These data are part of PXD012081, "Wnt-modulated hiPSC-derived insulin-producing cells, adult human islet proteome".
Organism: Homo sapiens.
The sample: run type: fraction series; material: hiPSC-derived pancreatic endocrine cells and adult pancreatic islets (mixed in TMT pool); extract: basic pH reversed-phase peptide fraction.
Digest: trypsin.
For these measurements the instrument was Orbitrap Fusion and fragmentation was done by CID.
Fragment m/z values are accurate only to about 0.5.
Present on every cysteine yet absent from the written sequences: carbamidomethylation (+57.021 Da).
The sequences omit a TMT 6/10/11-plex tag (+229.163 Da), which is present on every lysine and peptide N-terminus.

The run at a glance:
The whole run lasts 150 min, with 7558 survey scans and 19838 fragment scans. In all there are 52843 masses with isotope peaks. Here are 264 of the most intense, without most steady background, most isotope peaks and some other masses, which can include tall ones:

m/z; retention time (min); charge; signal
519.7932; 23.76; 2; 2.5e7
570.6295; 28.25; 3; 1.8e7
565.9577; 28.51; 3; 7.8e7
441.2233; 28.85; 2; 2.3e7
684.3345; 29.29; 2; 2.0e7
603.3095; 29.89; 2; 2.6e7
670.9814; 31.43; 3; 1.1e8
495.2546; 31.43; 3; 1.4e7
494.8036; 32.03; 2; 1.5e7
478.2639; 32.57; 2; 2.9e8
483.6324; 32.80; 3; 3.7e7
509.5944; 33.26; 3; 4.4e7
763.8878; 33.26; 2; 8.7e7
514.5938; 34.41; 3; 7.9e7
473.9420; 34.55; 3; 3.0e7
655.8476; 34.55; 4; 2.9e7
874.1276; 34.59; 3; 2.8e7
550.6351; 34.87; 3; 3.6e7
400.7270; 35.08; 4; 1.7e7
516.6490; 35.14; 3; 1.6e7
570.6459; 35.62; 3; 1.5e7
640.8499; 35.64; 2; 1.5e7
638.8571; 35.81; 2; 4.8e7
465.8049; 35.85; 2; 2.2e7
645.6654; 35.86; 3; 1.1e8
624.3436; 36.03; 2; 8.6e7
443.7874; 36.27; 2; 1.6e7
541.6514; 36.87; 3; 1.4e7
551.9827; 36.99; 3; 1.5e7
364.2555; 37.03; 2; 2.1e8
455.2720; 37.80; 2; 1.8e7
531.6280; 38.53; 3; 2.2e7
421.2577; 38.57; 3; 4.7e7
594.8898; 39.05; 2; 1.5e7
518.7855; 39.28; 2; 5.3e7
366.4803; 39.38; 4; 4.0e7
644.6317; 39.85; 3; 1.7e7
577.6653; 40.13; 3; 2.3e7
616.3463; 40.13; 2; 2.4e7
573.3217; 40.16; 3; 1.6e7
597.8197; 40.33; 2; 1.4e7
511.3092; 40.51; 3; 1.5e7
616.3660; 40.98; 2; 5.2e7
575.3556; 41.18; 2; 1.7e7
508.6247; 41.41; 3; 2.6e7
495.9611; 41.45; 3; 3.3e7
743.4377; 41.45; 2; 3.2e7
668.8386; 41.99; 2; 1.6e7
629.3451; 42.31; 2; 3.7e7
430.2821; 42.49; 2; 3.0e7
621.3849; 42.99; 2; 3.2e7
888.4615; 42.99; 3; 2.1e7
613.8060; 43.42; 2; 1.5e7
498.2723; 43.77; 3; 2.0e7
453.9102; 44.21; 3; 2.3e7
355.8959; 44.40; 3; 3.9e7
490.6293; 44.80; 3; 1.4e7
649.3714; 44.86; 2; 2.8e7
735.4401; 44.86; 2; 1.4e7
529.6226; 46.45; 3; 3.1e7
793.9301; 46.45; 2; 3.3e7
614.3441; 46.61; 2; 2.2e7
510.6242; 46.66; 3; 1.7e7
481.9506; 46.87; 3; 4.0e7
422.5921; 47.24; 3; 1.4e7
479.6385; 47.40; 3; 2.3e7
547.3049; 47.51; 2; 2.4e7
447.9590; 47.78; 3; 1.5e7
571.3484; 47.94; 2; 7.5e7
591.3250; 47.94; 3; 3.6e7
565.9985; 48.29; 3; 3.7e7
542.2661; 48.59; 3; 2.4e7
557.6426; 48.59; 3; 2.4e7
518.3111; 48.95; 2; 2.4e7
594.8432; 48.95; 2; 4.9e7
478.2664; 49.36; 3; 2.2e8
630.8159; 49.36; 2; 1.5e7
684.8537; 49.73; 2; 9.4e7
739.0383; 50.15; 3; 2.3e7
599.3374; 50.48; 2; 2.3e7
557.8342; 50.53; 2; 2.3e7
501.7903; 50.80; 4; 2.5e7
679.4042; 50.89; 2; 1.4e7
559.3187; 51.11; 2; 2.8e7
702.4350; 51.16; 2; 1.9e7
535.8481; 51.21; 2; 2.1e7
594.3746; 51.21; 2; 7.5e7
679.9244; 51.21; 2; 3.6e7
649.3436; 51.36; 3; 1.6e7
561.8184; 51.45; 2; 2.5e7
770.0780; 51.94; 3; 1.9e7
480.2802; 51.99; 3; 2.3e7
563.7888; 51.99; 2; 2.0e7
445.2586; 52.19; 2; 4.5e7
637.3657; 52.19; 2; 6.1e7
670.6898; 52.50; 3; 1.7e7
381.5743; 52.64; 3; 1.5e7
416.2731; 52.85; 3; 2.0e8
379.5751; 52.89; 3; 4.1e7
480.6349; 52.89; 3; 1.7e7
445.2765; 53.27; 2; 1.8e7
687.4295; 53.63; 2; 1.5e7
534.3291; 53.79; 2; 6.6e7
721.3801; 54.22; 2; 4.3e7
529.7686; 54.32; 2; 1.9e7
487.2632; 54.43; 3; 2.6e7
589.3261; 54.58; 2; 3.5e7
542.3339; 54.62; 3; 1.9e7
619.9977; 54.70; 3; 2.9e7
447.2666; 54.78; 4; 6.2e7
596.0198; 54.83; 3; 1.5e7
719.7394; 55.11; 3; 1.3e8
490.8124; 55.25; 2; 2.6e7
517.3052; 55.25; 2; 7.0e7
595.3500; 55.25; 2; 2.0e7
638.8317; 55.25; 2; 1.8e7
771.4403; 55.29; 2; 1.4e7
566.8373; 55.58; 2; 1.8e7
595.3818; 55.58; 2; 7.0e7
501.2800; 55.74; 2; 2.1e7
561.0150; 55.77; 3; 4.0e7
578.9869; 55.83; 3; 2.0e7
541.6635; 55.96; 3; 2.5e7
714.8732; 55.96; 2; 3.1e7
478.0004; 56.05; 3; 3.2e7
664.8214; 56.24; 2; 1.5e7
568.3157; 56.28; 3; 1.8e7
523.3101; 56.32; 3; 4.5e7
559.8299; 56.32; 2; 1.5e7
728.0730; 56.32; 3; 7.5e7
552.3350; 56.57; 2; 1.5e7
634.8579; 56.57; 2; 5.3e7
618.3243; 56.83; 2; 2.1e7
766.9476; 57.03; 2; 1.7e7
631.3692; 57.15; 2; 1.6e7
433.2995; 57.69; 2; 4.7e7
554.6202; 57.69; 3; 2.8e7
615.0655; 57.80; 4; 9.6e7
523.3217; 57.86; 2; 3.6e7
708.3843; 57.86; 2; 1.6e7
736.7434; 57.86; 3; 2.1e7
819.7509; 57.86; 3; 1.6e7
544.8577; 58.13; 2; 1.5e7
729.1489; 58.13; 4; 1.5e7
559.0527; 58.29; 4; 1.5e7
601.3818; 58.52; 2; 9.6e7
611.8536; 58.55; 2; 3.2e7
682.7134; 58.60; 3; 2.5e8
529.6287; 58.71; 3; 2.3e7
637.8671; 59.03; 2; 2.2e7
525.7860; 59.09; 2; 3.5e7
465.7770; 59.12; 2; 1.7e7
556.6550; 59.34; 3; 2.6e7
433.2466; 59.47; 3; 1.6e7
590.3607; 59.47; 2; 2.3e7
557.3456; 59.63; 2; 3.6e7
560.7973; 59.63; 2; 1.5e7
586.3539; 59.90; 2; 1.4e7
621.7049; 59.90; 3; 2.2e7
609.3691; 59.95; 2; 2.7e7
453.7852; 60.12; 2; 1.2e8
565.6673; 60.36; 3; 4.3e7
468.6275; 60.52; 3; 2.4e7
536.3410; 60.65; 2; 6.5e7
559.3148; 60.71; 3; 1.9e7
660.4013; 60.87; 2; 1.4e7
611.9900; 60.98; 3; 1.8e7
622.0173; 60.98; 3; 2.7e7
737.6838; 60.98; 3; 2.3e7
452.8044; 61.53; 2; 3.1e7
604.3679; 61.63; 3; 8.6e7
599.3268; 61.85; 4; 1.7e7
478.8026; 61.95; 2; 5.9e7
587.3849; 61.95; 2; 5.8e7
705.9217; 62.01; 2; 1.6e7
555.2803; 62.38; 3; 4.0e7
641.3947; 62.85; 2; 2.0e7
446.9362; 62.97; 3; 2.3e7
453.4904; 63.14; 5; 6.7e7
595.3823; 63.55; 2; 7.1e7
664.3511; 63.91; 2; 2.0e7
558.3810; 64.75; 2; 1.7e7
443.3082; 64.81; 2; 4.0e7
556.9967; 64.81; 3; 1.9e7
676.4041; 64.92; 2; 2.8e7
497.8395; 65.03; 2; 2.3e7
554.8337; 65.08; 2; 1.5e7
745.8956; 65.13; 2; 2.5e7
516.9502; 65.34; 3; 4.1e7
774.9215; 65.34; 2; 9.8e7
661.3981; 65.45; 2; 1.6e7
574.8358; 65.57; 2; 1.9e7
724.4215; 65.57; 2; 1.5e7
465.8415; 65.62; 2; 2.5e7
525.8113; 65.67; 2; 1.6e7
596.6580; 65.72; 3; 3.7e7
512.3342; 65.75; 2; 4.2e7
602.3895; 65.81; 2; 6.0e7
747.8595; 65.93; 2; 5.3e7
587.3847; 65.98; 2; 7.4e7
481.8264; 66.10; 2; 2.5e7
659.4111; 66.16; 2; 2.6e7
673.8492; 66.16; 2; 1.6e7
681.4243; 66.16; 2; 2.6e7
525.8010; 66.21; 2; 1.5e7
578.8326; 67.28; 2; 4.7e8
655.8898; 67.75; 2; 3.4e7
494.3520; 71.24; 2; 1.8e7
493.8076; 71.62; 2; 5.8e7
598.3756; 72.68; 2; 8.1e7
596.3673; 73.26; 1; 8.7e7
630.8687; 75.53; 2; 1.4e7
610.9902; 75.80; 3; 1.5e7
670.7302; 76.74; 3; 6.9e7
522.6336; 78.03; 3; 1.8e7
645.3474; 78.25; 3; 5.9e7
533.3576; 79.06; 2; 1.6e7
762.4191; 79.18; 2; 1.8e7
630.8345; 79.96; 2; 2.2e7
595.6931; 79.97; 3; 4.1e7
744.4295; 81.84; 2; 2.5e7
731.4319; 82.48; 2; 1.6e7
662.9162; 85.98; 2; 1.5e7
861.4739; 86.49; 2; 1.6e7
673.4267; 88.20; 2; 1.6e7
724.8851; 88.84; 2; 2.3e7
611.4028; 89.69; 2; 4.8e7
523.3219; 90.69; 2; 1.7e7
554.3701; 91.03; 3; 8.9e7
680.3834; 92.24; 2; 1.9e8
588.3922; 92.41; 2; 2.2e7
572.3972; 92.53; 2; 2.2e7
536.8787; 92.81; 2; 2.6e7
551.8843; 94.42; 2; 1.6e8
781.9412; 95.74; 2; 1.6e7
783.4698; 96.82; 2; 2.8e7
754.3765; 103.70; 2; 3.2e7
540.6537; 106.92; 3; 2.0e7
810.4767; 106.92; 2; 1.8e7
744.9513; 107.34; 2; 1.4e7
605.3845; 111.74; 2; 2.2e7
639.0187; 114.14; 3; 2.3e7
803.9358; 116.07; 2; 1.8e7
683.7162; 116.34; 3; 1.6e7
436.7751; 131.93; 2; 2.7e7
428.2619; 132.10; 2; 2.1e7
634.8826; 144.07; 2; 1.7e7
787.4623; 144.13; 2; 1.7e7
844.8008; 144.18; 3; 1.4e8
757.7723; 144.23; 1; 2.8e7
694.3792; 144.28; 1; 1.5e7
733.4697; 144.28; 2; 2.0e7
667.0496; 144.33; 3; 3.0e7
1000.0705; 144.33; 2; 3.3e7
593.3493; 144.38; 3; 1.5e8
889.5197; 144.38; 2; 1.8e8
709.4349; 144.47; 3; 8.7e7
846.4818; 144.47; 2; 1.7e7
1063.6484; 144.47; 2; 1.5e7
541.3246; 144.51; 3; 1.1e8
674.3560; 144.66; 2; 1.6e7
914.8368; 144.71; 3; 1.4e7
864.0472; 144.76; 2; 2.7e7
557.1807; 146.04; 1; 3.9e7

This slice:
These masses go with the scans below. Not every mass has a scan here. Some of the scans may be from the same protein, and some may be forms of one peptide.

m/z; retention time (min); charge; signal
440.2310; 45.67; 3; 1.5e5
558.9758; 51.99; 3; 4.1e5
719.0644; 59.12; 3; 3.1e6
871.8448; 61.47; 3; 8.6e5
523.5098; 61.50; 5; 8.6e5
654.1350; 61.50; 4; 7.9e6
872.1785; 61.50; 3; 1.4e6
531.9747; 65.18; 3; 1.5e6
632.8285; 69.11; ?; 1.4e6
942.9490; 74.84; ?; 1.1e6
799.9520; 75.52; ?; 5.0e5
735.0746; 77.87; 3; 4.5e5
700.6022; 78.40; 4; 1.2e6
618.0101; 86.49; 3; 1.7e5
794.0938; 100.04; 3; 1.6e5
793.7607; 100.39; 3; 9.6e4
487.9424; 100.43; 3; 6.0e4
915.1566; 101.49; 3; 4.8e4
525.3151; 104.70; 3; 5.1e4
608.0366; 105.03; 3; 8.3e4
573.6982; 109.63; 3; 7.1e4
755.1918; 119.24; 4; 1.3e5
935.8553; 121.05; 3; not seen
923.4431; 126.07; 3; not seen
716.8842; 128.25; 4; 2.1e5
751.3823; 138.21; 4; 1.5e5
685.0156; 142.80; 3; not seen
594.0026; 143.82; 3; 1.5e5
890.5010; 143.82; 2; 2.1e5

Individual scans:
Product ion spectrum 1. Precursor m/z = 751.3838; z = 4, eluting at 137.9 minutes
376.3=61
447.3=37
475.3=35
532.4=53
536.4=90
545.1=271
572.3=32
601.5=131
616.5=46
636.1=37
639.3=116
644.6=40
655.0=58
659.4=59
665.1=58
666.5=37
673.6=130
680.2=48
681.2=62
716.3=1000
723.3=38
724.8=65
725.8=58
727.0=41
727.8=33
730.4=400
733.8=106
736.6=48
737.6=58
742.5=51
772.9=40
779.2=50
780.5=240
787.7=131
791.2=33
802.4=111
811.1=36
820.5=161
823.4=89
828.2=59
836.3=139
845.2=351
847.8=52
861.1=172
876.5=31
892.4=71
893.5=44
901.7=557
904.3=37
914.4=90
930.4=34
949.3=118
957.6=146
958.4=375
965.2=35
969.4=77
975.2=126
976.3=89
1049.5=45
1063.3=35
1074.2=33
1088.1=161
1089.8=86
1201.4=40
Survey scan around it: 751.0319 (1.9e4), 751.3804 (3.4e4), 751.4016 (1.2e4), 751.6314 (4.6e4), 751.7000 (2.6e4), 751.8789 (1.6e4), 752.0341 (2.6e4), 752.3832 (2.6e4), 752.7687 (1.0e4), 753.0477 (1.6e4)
Best candidate: VDQSSDNIIIETLNHEHYECK (confidence 90%)
Source protein: Amine oxidase [flavin-containing] A (MAOA, P21397)
Labelled peaks: {"y(3)": 665.1, "y(10)^2": 780.5, "y(4)": 828.2, "y(11)-NH3^2 or y(11)-H2O^2": 836.3, "y(11)^2": 845.2, "b(6)": 861.1, "y(12)^2": 901.7, "y(13)-NH3^2 or y(13)-H2O^2": 949.3, "y(13)^2": 958.4, "y(5)": 965.2, "b(7)": 975.2, "b(7)+i": 976.3, "b(17)^2 or b(8)": 1088.1, "b(9)": 1201.4}

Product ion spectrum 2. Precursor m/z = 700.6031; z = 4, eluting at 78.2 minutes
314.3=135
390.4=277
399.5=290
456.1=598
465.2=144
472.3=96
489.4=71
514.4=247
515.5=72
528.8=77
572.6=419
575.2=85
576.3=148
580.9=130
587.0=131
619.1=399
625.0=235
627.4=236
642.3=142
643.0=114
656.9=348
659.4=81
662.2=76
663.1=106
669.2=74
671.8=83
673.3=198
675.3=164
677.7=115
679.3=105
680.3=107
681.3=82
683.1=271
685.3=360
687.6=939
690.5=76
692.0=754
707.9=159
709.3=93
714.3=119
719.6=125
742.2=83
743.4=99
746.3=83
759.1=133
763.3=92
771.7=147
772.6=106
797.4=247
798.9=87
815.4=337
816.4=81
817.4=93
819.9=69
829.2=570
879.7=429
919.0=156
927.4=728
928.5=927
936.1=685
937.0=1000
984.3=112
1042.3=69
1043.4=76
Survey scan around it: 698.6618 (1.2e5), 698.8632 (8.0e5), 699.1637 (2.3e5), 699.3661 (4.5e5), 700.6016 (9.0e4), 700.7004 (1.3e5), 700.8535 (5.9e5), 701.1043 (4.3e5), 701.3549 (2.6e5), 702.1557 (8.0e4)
Best candidate: GQVLSTINTNQMNNTHAAVSPCGR (confidence 99%)
Source protein: Transducin beta-like protein 2 (TBL2, Q9Y4P3)
Labelled peaks: {"y(4)": 489.4, "b(3)": 514.4, "b(3)+i": 515.5, "y(5)": 576.3, "b(4)": 627.4, "y(12)^2": 642.3, "y(6)": 675.3, "y(13)^2": 707.9, "b(5)": 714.3, "y(7)": 746.3, "b(12)^2": 759.1, "y(8)": 817.4, "y(15)-H2O^2": 819.9, "y(15)^2": 829.2, "y(16)^2": 879.7, "b(7)": 928.5, "y(17)^2": 936.1, "y(19)^2": 1043.4}

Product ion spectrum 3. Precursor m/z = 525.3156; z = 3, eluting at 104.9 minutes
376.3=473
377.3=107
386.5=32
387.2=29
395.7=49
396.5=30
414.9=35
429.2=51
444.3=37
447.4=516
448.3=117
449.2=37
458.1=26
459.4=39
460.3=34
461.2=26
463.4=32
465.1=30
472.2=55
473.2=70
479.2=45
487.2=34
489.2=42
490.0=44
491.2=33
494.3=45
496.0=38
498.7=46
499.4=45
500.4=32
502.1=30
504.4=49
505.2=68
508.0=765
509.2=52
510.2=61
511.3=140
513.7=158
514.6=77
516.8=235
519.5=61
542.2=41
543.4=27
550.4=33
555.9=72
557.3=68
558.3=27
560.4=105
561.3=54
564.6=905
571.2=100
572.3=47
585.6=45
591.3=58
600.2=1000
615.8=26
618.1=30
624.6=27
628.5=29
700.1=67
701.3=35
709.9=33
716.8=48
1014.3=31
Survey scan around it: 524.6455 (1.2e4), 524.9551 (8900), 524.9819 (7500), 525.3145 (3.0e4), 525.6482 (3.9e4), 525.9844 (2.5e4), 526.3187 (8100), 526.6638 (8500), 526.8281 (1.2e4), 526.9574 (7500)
Best candidate: NNLSLGDALAK (confidence 99%)
Source protein: Patatin-like phospholipase domain-containing protein 2 (PNPLA2, Q96AD5)
Labelled peaks: {"y(1)": 376.3, "y(1)+i": 377.3, "y(2)": 447.4, "y(2)+i": 448.3, "b(8)^2": 508.0, "y(3)": 560.4, "b(9)^2": 564.6, "b(3)": 571.2, "b(3)+i": 572.3, "b(10)^2": 600.2}

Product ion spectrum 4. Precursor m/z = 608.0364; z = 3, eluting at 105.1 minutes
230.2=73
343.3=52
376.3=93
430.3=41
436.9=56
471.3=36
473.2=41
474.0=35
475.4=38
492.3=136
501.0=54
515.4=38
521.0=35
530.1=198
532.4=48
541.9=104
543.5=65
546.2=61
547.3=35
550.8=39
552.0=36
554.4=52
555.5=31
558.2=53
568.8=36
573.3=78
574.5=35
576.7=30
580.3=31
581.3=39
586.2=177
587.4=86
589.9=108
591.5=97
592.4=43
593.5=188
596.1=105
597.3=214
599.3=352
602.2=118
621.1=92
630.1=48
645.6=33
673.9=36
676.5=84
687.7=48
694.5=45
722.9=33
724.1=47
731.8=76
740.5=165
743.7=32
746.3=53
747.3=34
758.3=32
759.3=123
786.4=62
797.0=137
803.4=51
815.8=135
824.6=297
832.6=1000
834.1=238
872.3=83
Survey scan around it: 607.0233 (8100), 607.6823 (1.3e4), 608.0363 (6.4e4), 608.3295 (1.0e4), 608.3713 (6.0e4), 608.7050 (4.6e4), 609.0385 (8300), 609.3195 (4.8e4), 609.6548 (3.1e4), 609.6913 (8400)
Best candidate: LQSSNIFTVAKR (confidence 99%)
Source protein: AP-1 complex subunit beta-1 (AP1B1, Q10567)
Labelled peaks: {"b(1)": 343.3, "b(2)": 471.3, "precursor-H2O^3": 602.2, "y(10)^2": 676.5, "y(11)^2": 740.5, "b(5)": 759.3, "y(5)": 803.4, "b(11)^2": 824.6, "b(6)": 872.3}

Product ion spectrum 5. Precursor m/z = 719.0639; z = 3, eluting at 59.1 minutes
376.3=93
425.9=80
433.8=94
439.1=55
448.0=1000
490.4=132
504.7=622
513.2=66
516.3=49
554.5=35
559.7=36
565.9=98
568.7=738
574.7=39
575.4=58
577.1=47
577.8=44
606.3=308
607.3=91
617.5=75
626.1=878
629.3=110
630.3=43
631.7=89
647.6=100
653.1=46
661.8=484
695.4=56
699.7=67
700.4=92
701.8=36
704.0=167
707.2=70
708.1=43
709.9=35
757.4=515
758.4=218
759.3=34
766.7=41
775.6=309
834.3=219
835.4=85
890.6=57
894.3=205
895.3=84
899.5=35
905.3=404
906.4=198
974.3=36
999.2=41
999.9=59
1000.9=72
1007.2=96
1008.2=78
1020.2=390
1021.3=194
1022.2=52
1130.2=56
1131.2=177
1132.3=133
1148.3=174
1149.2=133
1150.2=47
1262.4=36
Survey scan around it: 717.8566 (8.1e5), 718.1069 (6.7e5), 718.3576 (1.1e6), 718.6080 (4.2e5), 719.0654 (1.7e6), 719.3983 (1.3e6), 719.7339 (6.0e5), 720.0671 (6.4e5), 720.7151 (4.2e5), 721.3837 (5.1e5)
Best candidate: QASIQHIQN[+0.9840]AIDTEK (confidence 75%); or QASIQHIQ[+0.9840]NAIDTEK (confidence 15%); or QASIQ[+0.9840]HIQNAIDTEK (confidence 5%)
Source protein: ATP synthase peripheral stalk subunit b, mitochondrial (ATP5PB, P24539)
Labelled peaks under the best match: {"y(1)": 376.3, "b(6)^2": 448.0, "b(7)^2": 504.7, "b(3)": 516.3, "y(8)-H2O^2": 565.9, "b(8)^2": 568.7, "y(8)^2": 574.7, "y(3)": 606.3, "y(3)+i": 607.3, "b(9)^2": 626.1, "b(4)": 629.3, "b(4)+i": 630.3, "y(9)^2": 631.7, "b(10)^2": 661.8, "y(10)^2": 699.7, "b(5)": 757.4, "b(5)+i": 758.4, "b(12)^2": 775.6, "y(5)": 834.3, "y(5)+i": 835.4, "b(6)": 894.3, "b(6)+i": 895.3, "y(14)^2": 899.5, "y(6)": 905.3, "y(6)+i": 906.4, "b(7)": 1007.2, "b(7)+i": 1008.2, "y(7)": 1020.2, "y(7)+i": 1021.3, "y(8)": 1148.3, "y(8)+i": 1149.2}

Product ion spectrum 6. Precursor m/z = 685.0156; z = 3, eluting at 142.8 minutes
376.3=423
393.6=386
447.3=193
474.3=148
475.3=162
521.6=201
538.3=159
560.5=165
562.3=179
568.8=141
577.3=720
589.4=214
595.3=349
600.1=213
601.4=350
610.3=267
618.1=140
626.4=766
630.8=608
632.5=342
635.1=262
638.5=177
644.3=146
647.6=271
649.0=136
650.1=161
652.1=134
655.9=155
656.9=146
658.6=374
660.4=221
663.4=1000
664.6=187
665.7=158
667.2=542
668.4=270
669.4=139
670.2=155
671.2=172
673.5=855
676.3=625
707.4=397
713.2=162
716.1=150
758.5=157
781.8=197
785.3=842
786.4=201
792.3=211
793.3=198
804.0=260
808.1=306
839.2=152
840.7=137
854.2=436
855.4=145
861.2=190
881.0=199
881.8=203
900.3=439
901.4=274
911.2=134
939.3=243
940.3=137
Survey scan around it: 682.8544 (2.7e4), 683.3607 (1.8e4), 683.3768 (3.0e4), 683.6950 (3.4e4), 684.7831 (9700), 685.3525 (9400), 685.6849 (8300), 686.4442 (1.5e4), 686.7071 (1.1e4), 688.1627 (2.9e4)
Best candidate: QYWFGNQDPVDTVVR (confidence 99%)
Source protein: Zinc finger FYVE domain-containing protein 1 (ZFYVE1, Q9HBF4)
Labelled peaks: {"y(7)^2": 393.6, "y(4)": 474.3, "b(7)^2": 577.3, "y(5)": 589.4, "y(12)^2": 673.5, "b(3)": 707.4, "y(7)": 785.3, "y(7)+i": 786.4, "b(12)^2": 840.7, "b(4)": 854.2, "b(4)+i": 855.4, "y(8)": 900.3, "y(8)+i": 901.4, "b(5)": 911.2}

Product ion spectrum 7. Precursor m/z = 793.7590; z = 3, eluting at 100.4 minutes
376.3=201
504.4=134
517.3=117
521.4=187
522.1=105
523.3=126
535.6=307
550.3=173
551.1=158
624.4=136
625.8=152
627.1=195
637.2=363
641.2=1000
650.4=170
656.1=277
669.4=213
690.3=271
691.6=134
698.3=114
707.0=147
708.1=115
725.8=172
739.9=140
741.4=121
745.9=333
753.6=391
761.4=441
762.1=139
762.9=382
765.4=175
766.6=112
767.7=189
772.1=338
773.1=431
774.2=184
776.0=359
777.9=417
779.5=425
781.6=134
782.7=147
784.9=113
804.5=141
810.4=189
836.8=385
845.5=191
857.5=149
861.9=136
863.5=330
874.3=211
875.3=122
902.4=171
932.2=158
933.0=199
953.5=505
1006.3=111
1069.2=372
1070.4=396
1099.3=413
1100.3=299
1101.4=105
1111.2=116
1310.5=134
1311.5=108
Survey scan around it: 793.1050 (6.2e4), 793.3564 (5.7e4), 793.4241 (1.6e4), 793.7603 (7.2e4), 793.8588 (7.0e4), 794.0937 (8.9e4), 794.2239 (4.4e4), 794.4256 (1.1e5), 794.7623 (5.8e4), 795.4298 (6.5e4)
Best candidate: LECAATGHPNPQIAWQK (confidence 99%)
Source protein: Leucine-rich repeats and immunoglobulin-like domains protein 1 (LRIG1, Q96JA1)
Labelled peaks: {"y(1)": 376.3, "y(2)": 504.4, "b(8)^2": 535.6, "y(7)^2": 550.3, "b(10)^2": 641.2, "y(9)^2": 656.1, "y(3)": 690.3, "b(12)^2": 753.6, "y(4)": 761.4, "b(14)^2": 845.5, "y(5) or y(14)^2": 874.3, "b(7)": 932.2, "y(7)": 1099.3, "y(7)+i": 1100.3, "y(9)": 1310.5, "y(9)+i": 1311.5}

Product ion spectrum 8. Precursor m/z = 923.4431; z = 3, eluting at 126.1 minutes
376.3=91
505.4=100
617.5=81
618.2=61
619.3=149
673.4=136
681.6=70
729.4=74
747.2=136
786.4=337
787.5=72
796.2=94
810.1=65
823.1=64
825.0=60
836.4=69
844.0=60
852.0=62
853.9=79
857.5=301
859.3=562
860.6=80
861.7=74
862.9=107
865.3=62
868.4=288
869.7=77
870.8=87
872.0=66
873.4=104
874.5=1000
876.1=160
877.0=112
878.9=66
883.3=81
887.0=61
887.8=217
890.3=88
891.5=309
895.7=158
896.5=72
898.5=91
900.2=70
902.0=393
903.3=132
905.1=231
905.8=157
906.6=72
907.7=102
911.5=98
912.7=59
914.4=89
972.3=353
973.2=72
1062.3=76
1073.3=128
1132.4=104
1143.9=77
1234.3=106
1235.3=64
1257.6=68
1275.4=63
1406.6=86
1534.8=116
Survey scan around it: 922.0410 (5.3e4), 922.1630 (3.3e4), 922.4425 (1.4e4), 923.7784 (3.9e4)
Best candidate: DNLTLWTSDMQGDGEEQNKE (confidence 99%)
Source protein: 14-3-3 protein epsilon (YWHAE, P62258)
Labelled peaks: {"y(9)^2": 617.5, "y(3)": 619.3, "b(4) or y(10)-NH3^2": 673.4, "y(10)^2": 681.6, "y(4) or y(11)^2": 747.2, "b(5)": 786.4, "b(5)+i": 787.5, "b(13)^2": 853.9, "b(14)-H2O^2": 873.4, "y(5)": 876.1, "y(5)+i": 877.0, "y(14)^2": 898.5, "b(6)": 972.3, "b(6)+i": 973.2, "y(7)": 1062.3, "b(7)": 1073.3, "b(18)^2 or a(8)": 1132.4, "y(9)": 1234.3, "y(9)+i": 1235.3, "b(9)": 1275.4, "b(10)": 1406.6}

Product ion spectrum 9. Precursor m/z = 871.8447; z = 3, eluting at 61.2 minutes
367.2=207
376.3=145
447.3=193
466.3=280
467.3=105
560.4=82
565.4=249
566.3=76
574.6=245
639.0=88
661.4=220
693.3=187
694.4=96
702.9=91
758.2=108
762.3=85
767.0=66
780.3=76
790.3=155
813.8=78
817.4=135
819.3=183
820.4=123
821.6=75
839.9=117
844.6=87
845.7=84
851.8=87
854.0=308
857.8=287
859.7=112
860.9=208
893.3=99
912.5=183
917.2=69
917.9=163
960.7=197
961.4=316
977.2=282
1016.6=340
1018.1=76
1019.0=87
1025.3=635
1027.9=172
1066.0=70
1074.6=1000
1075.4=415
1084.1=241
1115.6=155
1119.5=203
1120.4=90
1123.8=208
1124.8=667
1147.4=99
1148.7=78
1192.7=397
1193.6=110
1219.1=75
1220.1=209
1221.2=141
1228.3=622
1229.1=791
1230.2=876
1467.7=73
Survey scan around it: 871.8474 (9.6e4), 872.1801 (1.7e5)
Best candidate: HVVQSISTQQEKETIAK (confidence 99%)
Source protein: ATP synthase peripheral stalk subunit b, mitochondrial (ATP5PB, P24539)
Labelled peaks: {"b(1)": 367.2, "y(1)": 376.3, "y(2)": 447.3, "b(2)": 466.3, "b(2)+i": 467.3, "y(3)": 560.4, "b(3)": 565.4, "b(3)+i": 566.3, "y(11)^3 or y(6)^2": 574.6, "y(7)^2": 639.0, "y(4)": 661.4, "b(4)": 693.3, "b(4)+i": 694.4, "y(8)^2": 702.9, "y(9)^2": 767.0, "b(5)": 780.3, "y(10)^2": 817.4, "y(11)^2": 860.9, "b(12)^2": 912.5, "y(12)^2": 917.9, "y(13)^2": 961.4, "b(13)^2": 977.2, "b(14)-NH3^2 or b(14)-H2O^2": 1019.0, "y(14)^2": 1025.3, "b(14)^2": 1027.9, "y(15)^2": 1074.6, "b(15)^2": 1084.1, "b(16)^2": 1119.5}

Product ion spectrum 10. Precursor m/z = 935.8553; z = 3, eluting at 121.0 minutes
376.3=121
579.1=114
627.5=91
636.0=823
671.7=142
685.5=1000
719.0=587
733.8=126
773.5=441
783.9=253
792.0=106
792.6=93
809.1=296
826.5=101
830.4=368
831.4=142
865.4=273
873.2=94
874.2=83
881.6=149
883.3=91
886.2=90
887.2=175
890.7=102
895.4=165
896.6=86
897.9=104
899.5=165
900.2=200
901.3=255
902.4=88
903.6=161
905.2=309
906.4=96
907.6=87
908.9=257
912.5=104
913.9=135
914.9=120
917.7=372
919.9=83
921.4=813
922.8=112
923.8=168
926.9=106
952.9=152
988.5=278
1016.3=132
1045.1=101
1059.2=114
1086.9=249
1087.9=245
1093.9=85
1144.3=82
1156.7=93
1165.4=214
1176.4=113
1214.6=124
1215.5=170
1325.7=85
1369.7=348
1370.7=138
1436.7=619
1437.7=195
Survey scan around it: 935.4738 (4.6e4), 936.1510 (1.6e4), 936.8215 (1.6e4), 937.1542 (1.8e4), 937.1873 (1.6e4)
Best candidate: KDLLVENVPYCDAPTQKQ (confidence 99%)
Source protein: Complex III assembly factor LYRM7 (LYRM7, Q5U5X0)
Labelled peaks: {"b(6)^2": 579.1, "b(7)^2": 636.0, "b(8)^2": 685.5, "y(10)^2": 719.0, "b(9)^2": 733.8, "y(5)": 830.4, "y(5)+i": 831.4, "b(11)^2": 895.4, "y(6)": 901.3, "y(6)+i": 902.4, "b(12)^2": 952.9, "b(13)^2": 988.5, "y(7)": 1016.3, "b(6)": 1156.7, "y(8)": 1176.4, "b(8)": 1369.7, "b(8)+i": 1370.7, "y(10)": 1436.7, "y(10)+i": 1437.7}

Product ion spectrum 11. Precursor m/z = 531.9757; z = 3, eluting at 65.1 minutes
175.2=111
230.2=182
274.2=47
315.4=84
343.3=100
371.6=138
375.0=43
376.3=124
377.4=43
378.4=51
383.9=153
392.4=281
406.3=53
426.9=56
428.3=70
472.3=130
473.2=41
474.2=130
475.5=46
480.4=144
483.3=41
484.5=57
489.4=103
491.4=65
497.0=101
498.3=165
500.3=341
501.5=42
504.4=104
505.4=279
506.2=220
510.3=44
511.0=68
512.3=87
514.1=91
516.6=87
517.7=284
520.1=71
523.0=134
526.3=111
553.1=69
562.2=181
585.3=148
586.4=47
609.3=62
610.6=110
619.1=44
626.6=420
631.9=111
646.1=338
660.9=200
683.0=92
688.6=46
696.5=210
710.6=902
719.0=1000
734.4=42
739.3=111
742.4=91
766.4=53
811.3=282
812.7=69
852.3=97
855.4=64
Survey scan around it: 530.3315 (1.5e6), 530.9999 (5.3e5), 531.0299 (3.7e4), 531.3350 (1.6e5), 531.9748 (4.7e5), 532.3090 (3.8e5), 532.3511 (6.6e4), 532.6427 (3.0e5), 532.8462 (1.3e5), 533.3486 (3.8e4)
Best candidate: IHFRPELPAER (confidence 99%)
Source protein: Amine oxidase [flavin-containing] A (MAOA, P21397)
Labelled peaks: {"y(1)": 175.2, "b(1)": 343.3, "b(4)^2": 392.4, "y(7)^2": 406.3, "y(4)": 472.3, "y(4)+i": 473.2, "b(2)": 480.4, "y(8)^2": 484.5, "b(6)^2": 505.4, "precursor-H2O^3": 526.3, "b(7)^2": 562.2, "y(5)": 585.3, "y(5)+i": 586.4, "b(8)^2": 610.6, "y(10)^2": 626.6, "b(9)^2": 646.1, "b(10)^2": 710.6, "b(4)-NH3": 766.4}

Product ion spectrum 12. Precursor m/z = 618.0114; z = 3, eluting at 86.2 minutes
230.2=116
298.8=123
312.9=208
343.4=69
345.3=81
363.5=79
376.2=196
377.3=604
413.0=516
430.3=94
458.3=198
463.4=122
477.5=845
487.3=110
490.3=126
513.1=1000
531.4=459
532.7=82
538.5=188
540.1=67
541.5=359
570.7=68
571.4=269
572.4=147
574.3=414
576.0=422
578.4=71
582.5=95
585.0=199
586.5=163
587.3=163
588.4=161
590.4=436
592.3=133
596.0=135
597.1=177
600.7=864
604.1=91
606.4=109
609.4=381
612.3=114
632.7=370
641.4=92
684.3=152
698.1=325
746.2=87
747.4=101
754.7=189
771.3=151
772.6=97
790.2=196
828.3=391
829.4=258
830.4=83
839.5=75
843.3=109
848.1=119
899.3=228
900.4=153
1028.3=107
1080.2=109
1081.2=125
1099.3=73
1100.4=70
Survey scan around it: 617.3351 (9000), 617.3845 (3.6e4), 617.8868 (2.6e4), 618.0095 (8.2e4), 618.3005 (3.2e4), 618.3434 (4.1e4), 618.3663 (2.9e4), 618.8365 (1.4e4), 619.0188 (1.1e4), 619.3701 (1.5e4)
Best candidate: EAGHEAEAGSLLLAVR (confidence 99%)
Source protein: NBAS subunit of NRZ tethering complex (NBAS, A2RRP1)
Labelled peaks: {"b(4)^2": 312.9, "y(3)": 345.3, "b(5)^2": 377.3, "b(6)^2": 413.0, "b(2)": 430.3, "y(4)": 458.3, "b(7)^2": 477.5, "b(3)": 487.3, "b(8)^2": 513.1, "b(9)^2": 541.5, "y(5)": 571.4, "b(10)^2": 585.0, "precursor-H2O^3": 612.3, "b(11)^2": 641.4, "y(6)": 684.3, "b(12)^2": 698.1, "y(15)^2": 747.4, "b(13)^2": 754.7, "y(7)": 771.3, "b(14)^2": 790.2, "y(8)": 828.3, "y(8)+i": 829.4, "b(15)^2": 839.5, "y(9)": 899.3, "y(9)+i": 900.4}

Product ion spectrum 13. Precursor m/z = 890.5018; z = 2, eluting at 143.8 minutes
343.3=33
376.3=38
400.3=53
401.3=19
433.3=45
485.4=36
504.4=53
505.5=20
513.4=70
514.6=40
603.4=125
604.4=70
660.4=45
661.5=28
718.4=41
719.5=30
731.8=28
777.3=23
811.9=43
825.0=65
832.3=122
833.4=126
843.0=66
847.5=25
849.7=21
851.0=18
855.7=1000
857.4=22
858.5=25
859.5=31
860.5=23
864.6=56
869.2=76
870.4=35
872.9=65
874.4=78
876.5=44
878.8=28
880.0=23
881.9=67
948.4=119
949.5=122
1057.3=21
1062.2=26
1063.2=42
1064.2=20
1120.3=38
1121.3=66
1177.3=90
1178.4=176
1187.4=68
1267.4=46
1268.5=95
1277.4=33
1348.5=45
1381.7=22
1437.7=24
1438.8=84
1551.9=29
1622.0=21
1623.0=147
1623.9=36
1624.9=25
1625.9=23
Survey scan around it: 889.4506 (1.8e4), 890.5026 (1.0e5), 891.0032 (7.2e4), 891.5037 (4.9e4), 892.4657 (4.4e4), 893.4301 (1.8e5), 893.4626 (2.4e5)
Best candidate: LGIFGDTEDVAGK (confidence 99%)
Source protein: Sarcoplasmic/endoplasmic reticulum calcium ATPase 3 (ATP2A3, Q93084)
Labelled peaks: {"b(1)": 343.3, "y(1)": 376.3, "b(2)": 400.3, "b(2)+i": 401.3, "y(2)": 433.3, "a(3)": 485.4, "y(3)": 504.4, "y(3)+i": 505.5, "b(3)": 513.4, "y(4)": 603.4, "b(4)": 660.4, "y(5)": 718.4, "b(6)": 832.3, "y(6)": 847.5, "y(7)": 948.4, "b(9)": 1177.3, "y(10)": 1267.4, "y(12)": 1437.7}

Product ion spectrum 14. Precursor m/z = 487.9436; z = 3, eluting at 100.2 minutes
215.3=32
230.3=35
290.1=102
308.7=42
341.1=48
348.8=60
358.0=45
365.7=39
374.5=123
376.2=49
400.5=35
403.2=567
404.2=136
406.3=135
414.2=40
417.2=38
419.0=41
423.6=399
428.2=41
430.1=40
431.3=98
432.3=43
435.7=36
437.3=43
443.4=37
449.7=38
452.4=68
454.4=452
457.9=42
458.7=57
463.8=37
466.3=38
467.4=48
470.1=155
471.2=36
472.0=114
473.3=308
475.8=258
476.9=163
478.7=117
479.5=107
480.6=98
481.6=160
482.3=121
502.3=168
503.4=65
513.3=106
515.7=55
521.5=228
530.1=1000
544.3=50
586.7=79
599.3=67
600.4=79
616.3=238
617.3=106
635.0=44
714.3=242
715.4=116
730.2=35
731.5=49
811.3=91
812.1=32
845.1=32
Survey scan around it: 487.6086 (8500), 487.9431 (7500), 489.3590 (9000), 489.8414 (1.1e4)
Best candidate: VALSNMNVIDR with an M+1 precursor (confidence 99%)
Source protein: Puromycin-sensitive aminopeptidase (NPEPPS, P55786) (or a close relative)
Labelled peaks: {"y(2)": 290.1, "y(5)^2": 308.7, "y(6)^2": 374.5, "y(3)": 403.2, "y(3)+i": 404.2, "b(6)^2": 423.6, "y(7)^2": 431.3, "precursor-H2O^3": 481.6, "y(4)": 502.3, "y(4)+i": 503.4, "b(3)": 513.3, "b(8)^2": 530.1, "b(4)": 600.4, "y(5)": 616.3, "y(5)+i": 617.3, "b(5)": 714.3, "b(5)+i": 715.4}

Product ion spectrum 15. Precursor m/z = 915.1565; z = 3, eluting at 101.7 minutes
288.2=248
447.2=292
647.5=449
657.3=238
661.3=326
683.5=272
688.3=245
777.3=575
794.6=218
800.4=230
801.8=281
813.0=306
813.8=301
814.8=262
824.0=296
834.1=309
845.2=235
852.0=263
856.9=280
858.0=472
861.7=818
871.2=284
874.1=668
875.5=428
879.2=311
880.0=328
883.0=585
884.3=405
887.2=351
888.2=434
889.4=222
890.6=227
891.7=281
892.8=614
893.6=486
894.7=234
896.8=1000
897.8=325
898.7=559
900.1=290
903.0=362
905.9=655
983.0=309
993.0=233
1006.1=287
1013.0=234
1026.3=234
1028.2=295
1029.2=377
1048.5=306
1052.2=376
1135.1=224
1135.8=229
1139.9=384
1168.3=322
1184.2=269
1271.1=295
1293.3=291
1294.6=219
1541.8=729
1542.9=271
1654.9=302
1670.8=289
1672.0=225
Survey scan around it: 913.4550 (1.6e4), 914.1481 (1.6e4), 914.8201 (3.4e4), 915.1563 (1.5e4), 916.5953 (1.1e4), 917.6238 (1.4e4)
Best candidate: EDDRVAIHEAMEQQTISIAK with an M+1 precursor (confidence 80%)
Source protein: DNA replication licensing factor MCM5 (MCM5, P33992), if the peptide is right
Labelled peaks: {"y(2)": 447.2, "y(4)": 647.5, "b(10)^2": 683.5, "y(13)^2": 858.0, "y(6)": 861.7, "b(15)-H2O^2": 983.0, "b(16)^2": 1048.5, "y(18)^2": 1135.1, "b(19)^2": 1184.2, "b(9)": 1294.6}

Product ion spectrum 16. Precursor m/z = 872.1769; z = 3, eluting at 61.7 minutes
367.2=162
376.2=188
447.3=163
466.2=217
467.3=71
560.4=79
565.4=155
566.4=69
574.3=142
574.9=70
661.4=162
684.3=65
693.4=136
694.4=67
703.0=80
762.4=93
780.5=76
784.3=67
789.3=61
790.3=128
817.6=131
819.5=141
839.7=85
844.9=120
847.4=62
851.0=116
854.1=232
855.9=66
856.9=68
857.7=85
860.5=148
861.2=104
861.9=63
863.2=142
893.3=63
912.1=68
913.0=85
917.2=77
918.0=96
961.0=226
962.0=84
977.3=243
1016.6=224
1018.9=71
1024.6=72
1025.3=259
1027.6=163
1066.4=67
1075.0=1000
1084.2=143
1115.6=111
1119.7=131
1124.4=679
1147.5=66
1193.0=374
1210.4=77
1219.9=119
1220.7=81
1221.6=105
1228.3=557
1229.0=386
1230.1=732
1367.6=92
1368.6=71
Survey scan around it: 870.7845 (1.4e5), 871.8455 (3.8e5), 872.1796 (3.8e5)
Best candidate: HVVQSISTQQEKETIAK with an M+1 precursor (confidence 90%)
Source protein: ATP synthase peripheral stalk subunit b, mitochondrial (ATP5PB, P24539)
Labelled peaks: {"b(1)": 367.2, "y(1)": 376.2, "y(2)": 447.3, "b(2)": 466.2, "b(2)+i": 467.3, "y(3)": 560.4, "b(3)": 565.4, "b(3)+i": 566.4, "y(6)^2 or y(11)^3": 574.3, "y(4)": 661.4, "b(4)": 693.4, "b(4)+i": 694.4, "y(8)^2": 703.0, "b(5)-H2O": 762.4, "b(5)": 780.5, "y(10)^2": 817.6, "y(13)^2": 961.0, "b(13)^2": 977.3, "y(14)^2": 1025.3, "b(14)^2": 1027.6, "y(15)^2": 1075.0, "b(15)^2": 1084.2, "b(16)^2": 1119.7, "y(16)^2": 1124.4}

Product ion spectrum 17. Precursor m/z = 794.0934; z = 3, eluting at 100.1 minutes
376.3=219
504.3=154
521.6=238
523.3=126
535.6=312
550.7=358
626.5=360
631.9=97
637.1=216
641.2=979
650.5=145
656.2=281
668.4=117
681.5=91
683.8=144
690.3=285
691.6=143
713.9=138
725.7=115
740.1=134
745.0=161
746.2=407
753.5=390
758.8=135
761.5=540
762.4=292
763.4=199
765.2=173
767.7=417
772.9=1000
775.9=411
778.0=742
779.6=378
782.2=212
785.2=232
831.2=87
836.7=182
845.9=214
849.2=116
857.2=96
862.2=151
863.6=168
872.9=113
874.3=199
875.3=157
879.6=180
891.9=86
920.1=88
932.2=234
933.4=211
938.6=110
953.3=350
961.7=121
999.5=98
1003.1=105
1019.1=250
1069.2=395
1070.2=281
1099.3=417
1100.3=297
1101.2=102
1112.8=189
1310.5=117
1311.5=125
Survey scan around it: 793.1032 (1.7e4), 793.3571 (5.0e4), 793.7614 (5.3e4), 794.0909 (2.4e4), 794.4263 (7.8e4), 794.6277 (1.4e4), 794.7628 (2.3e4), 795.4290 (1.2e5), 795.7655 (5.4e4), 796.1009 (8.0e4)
Best candidate: LECAATGHPNPQIAWQK with an M+1 precursor (confidence 70%); or LECAATGHPN[+0.9840]PQIAWQK (confidence 25%)
Source protein: Leucine-rich repeats and immunoglobulin-like domains protein 1 (LRIG1, Q96JA1)
Labelled peaks under the best match: {"y(1)": 376.3, "y(2)": 504.3, "b(8)^2": 535.6, "b(10)^2": 641.2, "y(9)^2": 656.2, "y(3)": 690.3, "b(12)^2": 753.5, "y(4)": 761.5, "y(4)+i": 762.4, "b(6)-H2O or y(5)-NH3": 857.2, "y(5) or y(14)^2": 874.3, "b(7)": 932.2, "b(15)^2": 938.6, "y(16)^2": 1019.1, "b(8)": 1069.2, "b(8)+i": 1070.2, "y(7)": 1099.3, "y(7)+i": 1100.3, "y(9)": 1310.5}

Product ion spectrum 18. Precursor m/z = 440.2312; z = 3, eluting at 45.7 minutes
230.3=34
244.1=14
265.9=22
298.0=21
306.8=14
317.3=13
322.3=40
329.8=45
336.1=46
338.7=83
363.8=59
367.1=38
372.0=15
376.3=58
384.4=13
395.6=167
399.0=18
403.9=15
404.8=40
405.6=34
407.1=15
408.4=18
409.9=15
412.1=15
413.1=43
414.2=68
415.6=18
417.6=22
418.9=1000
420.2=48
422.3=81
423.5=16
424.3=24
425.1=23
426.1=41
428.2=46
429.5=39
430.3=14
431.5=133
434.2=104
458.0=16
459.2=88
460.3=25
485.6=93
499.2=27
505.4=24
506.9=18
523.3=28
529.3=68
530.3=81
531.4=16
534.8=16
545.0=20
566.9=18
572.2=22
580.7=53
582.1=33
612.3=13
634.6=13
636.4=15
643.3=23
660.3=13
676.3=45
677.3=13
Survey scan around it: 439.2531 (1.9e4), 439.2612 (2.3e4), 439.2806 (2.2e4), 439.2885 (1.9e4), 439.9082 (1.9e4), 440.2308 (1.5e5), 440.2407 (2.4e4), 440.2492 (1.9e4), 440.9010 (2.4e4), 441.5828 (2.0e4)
Best candidate: SPDM[+15.9949]LAHFR (confidence 99%)
Source protein: AP-1 complex subunit gamma-1 (AP1G1, O43747)
Labelled peaks: {"b(4)^2": 338.7, "y(6)^2 or b(5)^2": 395.6, "b(2)": 414.2, "precursor-H2O^3": 434.2, "y(3)": 459.2, "y(3)+i": 460.3, "b(7)^2": 499.2, "b(3)": 529.3, "y(4)": 530.3, "y(4)+i": 531.4, "y(5)": 643.3, "b(4)": 676.3, "b(4)+i": 677.3}

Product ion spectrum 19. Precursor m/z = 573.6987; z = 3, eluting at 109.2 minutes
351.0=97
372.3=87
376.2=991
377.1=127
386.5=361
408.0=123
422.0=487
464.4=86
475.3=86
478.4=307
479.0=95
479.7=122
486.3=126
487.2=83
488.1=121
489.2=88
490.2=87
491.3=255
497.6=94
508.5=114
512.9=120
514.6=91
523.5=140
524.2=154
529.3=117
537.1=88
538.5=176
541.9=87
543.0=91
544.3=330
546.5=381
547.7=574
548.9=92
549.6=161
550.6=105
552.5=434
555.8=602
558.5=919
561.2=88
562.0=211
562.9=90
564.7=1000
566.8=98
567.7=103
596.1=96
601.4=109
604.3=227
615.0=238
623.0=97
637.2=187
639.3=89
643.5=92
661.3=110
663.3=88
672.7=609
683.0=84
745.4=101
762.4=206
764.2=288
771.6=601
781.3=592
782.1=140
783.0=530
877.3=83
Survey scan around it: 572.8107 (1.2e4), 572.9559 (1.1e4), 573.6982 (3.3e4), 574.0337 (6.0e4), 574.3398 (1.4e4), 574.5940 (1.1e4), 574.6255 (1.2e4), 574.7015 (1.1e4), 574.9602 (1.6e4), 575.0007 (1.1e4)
Best candidate: KLAALCLDK (confidence 99%)
Source protein: F-box/LRR-repeat protein 18 (FBXL18, Q96ME1)
Labelled peaks: {"b(2)^2": 351.0, "y(1)": 376.2, "y(1)+i": 377.1, "b(3)^2": 386.5, "b(4)^2": 422.0, "b(5)^2": 478.4, "y(2)": 491.3, "b(6)^2": 558.5, "y(8)^2": 566.8, "y(3)": 604.3, "b(7)^2": 615.0, "b(8)^2": 672.7, "b(3)": 771.6}

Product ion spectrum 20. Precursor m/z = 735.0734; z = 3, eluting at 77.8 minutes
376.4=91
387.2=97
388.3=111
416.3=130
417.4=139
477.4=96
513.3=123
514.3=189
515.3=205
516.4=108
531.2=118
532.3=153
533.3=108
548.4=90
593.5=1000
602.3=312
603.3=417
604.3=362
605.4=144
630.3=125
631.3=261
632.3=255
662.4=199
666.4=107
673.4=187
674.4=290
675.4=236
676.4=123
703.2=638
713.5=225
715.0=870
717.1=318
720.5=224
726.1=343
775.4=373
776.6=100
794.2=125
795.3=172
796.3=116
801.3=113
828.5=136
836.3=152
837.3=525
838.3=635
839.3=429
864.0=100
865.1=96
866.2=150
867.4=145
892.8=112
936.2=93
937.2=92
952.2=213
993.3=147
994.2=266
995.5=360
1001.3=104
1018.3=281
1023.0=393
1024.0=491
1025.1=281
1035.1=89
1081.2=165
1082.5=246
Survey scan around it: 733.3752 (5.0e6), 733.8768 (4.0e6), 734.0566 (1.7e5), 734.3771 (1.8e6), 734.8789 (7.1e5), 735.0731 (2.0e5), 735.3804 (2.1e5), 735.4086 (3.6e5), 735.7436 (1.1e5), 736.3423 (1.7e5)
Best candidate: AAQTAERLDQDINATK (confidence 99%)
Source protein: Cdc42-interacting protein 4 (TRIP10, Q15642)
Labelled peaks: {"y(1)": 376.4, "y(2)": 477.4, "y(3)": 548.4, "b(9)^2": 593.5, "y(4)": 662.4, "b(11)^2": 715.0, "y(5)": 775.4, "y(5)+i": 776.6, "b(6)": 801.3, "b(13)^2": 828.5, "b(14)^2": 864.0, "y(15)^2": 952.2}

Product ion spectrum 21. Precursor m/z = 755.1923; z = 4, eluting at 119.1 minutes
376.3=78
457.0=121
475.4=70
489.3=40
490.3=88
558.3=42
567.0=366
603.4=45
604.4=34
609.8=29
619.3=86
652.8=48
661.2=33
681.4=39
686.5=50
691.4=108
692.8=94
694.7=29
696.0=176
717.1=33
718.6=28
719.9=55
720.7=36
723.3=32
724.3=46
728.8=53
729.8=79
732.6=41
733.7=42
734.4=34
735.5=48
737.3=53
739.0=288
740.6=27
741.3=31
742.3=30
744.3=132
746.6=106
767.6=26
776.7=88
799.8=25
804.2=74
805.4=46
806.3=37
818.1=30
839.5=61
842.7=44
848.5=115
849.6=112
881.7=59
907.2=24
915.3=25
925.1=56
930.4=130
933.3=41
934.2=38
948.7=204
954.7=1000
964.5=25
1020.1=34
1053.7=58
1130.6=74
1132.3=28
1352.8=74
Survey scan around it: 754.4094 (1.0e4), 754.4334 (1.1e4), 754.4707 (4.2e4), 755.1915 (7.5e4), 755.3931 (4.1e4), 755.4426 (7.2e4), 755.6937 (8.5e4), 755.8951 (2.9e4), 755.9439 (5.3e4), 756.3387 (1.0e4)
Best candidate: GLTTRPGSGLTNIKTEEISEVK (confidence 99%)
Source protein: Amyloid-beta precursor protein (APP, P05067)
Labelled peaks: {"y(1)": 376.3, "b(7)^2": 457.0, "y(2)": 475.4, "b(14)^3": 619.3, "y(4)": 691.4, "b(12)^2": 692.8, "b(16)^3": 696.0, "b(17)^3": 739.0, "b(18)^3": 776.7, "b(20)^3": 848.5, "y(12)^2": 925.1, "y(15)^2": 1053.7}

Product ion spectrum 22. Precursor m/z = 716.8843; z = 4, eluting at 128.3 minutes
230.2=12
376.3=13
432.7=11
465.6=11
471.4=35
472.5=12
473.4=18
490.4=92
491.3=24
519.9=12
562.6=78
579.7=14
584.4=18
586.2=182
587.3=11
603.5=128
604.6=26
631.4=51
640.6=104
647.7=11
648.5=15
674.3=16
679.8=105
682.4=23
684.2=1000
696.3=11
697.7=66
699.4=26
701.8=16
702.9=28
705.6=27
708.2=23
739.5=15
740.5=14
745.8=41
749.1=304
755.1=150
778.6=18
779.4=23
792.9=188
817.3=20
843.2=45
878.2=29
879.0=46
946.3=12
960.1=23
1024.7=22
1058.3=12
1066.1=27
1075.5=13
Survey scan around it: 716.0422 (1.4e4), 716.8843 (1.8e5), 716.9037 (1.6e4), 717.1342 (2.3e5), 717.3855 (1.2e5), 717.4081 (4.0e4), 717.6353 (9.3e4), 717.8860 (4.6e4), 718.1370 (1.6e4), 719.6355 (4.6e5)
Best candidate: CRAPEVSQHVYQAYETILKN (confidence 99%)
Source protein: AP-1 complex subunit beta-1 (AP1B1, Q10567)
Labelled peaks: {"y(2)": 490.4, "y(2)+i": 491.3, "b(13)^3": 586.2, "y(3)": 603.5, "y(3)+i": 604.6, "b(14)^3": 640.6, "b(10)^2": 697.7, "y(4)-NH3": 699.4, "b(17)-H2O^3 or b(17)-NH3^3": 749.1, "b(17)^3": 755.1, "b(18)^3": 792.9, "b(14)^2": 960.1, "b(15)^2": 1024.7, "b(16)-H2O^2": 1066.1}

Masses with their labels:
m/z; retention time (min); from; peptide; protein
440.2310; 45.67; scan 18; SPDM[+15.9949]LAHFR; AP1G1
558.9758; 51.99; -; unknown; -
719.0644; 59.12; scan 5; QASIQHIQN[+0.9840]AIDTEK (site uncertain); ATP5PB
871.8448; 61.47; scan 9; HVVQSISTQQEKETIAK; ATP5PB
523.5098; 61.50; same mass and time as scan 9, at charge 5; HVVQSISTQQEKETIAK; ATP5PB
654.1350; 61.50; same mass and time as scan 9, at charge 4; HVVQSISTQQEKETIAK; ATP5PB
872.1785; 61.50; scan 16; HVVQSISTQQEKETIAK with an M+1 precursor; ATP5PB
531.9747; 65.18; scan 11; IHFRPELPAER; MAOA
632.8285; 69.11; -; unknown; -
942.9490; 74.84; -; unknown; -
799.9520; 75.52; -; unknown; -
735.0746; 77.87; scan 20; AAQTAERLDQDINATK; TRIP10
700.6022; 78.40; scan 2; GQVLSTINTNQMNNTHAAVSPCGR; TBL2
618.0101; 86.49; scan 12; EAGHEAEAGSLLLAVR; NBAS
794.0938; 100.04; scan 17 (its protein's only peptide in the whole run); LECAATGHPNPQIAWQK with an M+1 precursor (uncertain); LRIG1 (rests on one peptide)
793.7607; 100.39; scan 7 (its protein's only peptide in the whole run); LECAATGHPNPQIAWQK; LRIG1 (rests on one peptide)
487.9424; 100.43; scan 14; VALSNMNVIDR with an M+1 precursor; NPEPPS (or a close relative)
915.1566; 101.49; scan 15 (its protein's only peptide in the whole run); EDDRVAIHEAMEQQTISIAK with an M+1 precursor (uncertain); MCM5, if the peptide is right (rests on one peptide)
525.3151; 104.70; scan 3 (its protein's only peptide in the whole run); NNLSLGDALAK; PNPLA2 (rests on one peptide)
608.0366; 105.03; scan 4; LQSSNIFTVAKR; AP1B1
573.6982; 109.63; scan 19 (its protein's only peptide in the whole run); KLAALCLDK; FBXL18 (rests on one peptide)
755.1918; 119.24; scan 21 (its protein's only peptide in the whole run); GLTTRPGSGLTNIKTEEISEVK; APP (rests on one peptide)
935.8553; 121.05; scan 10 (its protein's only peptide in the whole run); KDLLVENVPYCDAPTQKQ; LYRM7 (rests on one peptide)
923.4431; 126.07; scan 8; DNLTLWTSDMQGDGEEQNKE; YWHAE
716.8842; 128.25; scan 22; CRAPEVSQHVYQAYETILKN; AP1B1
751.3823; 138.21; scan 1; VDQSSDNIIIETLNHEHYECK; MAOA
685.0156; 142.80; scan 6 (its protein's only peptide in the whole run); QYWFGNQDPVDTVVR; ZFYVE1 (rests on one peptide)
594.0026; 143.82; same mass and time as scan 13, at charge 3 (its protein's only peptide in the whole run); LGIFGDTEDVAGK; ATP2A3 (rests on one peptide)
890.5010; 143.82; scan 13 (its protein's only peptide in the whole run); LGIFGDTEDVAGK; ATP2A3 (rests on one peptide)

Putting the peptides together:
- Scans 1 and 11: 2 peptides of Amine oxidase [flavin-containing] A (MAOA, P21397). These scans cover residues 247-267 and 281-291 of its 527 residues.
- Scans 4 and 22: 2 peptides of AP-1 complex subunit beta-1 (AP1B1, Q10567). These scans cover residues 877-888 and 930-949 of its 949 residues.
- Scans 5, 9 and 16: 2 peptides of ATP synthase peripheral stalk subunit b, mitochondrial (ATP5PB, P24539). These scans cover residues 140-154 and 222-238 of its 256 residues.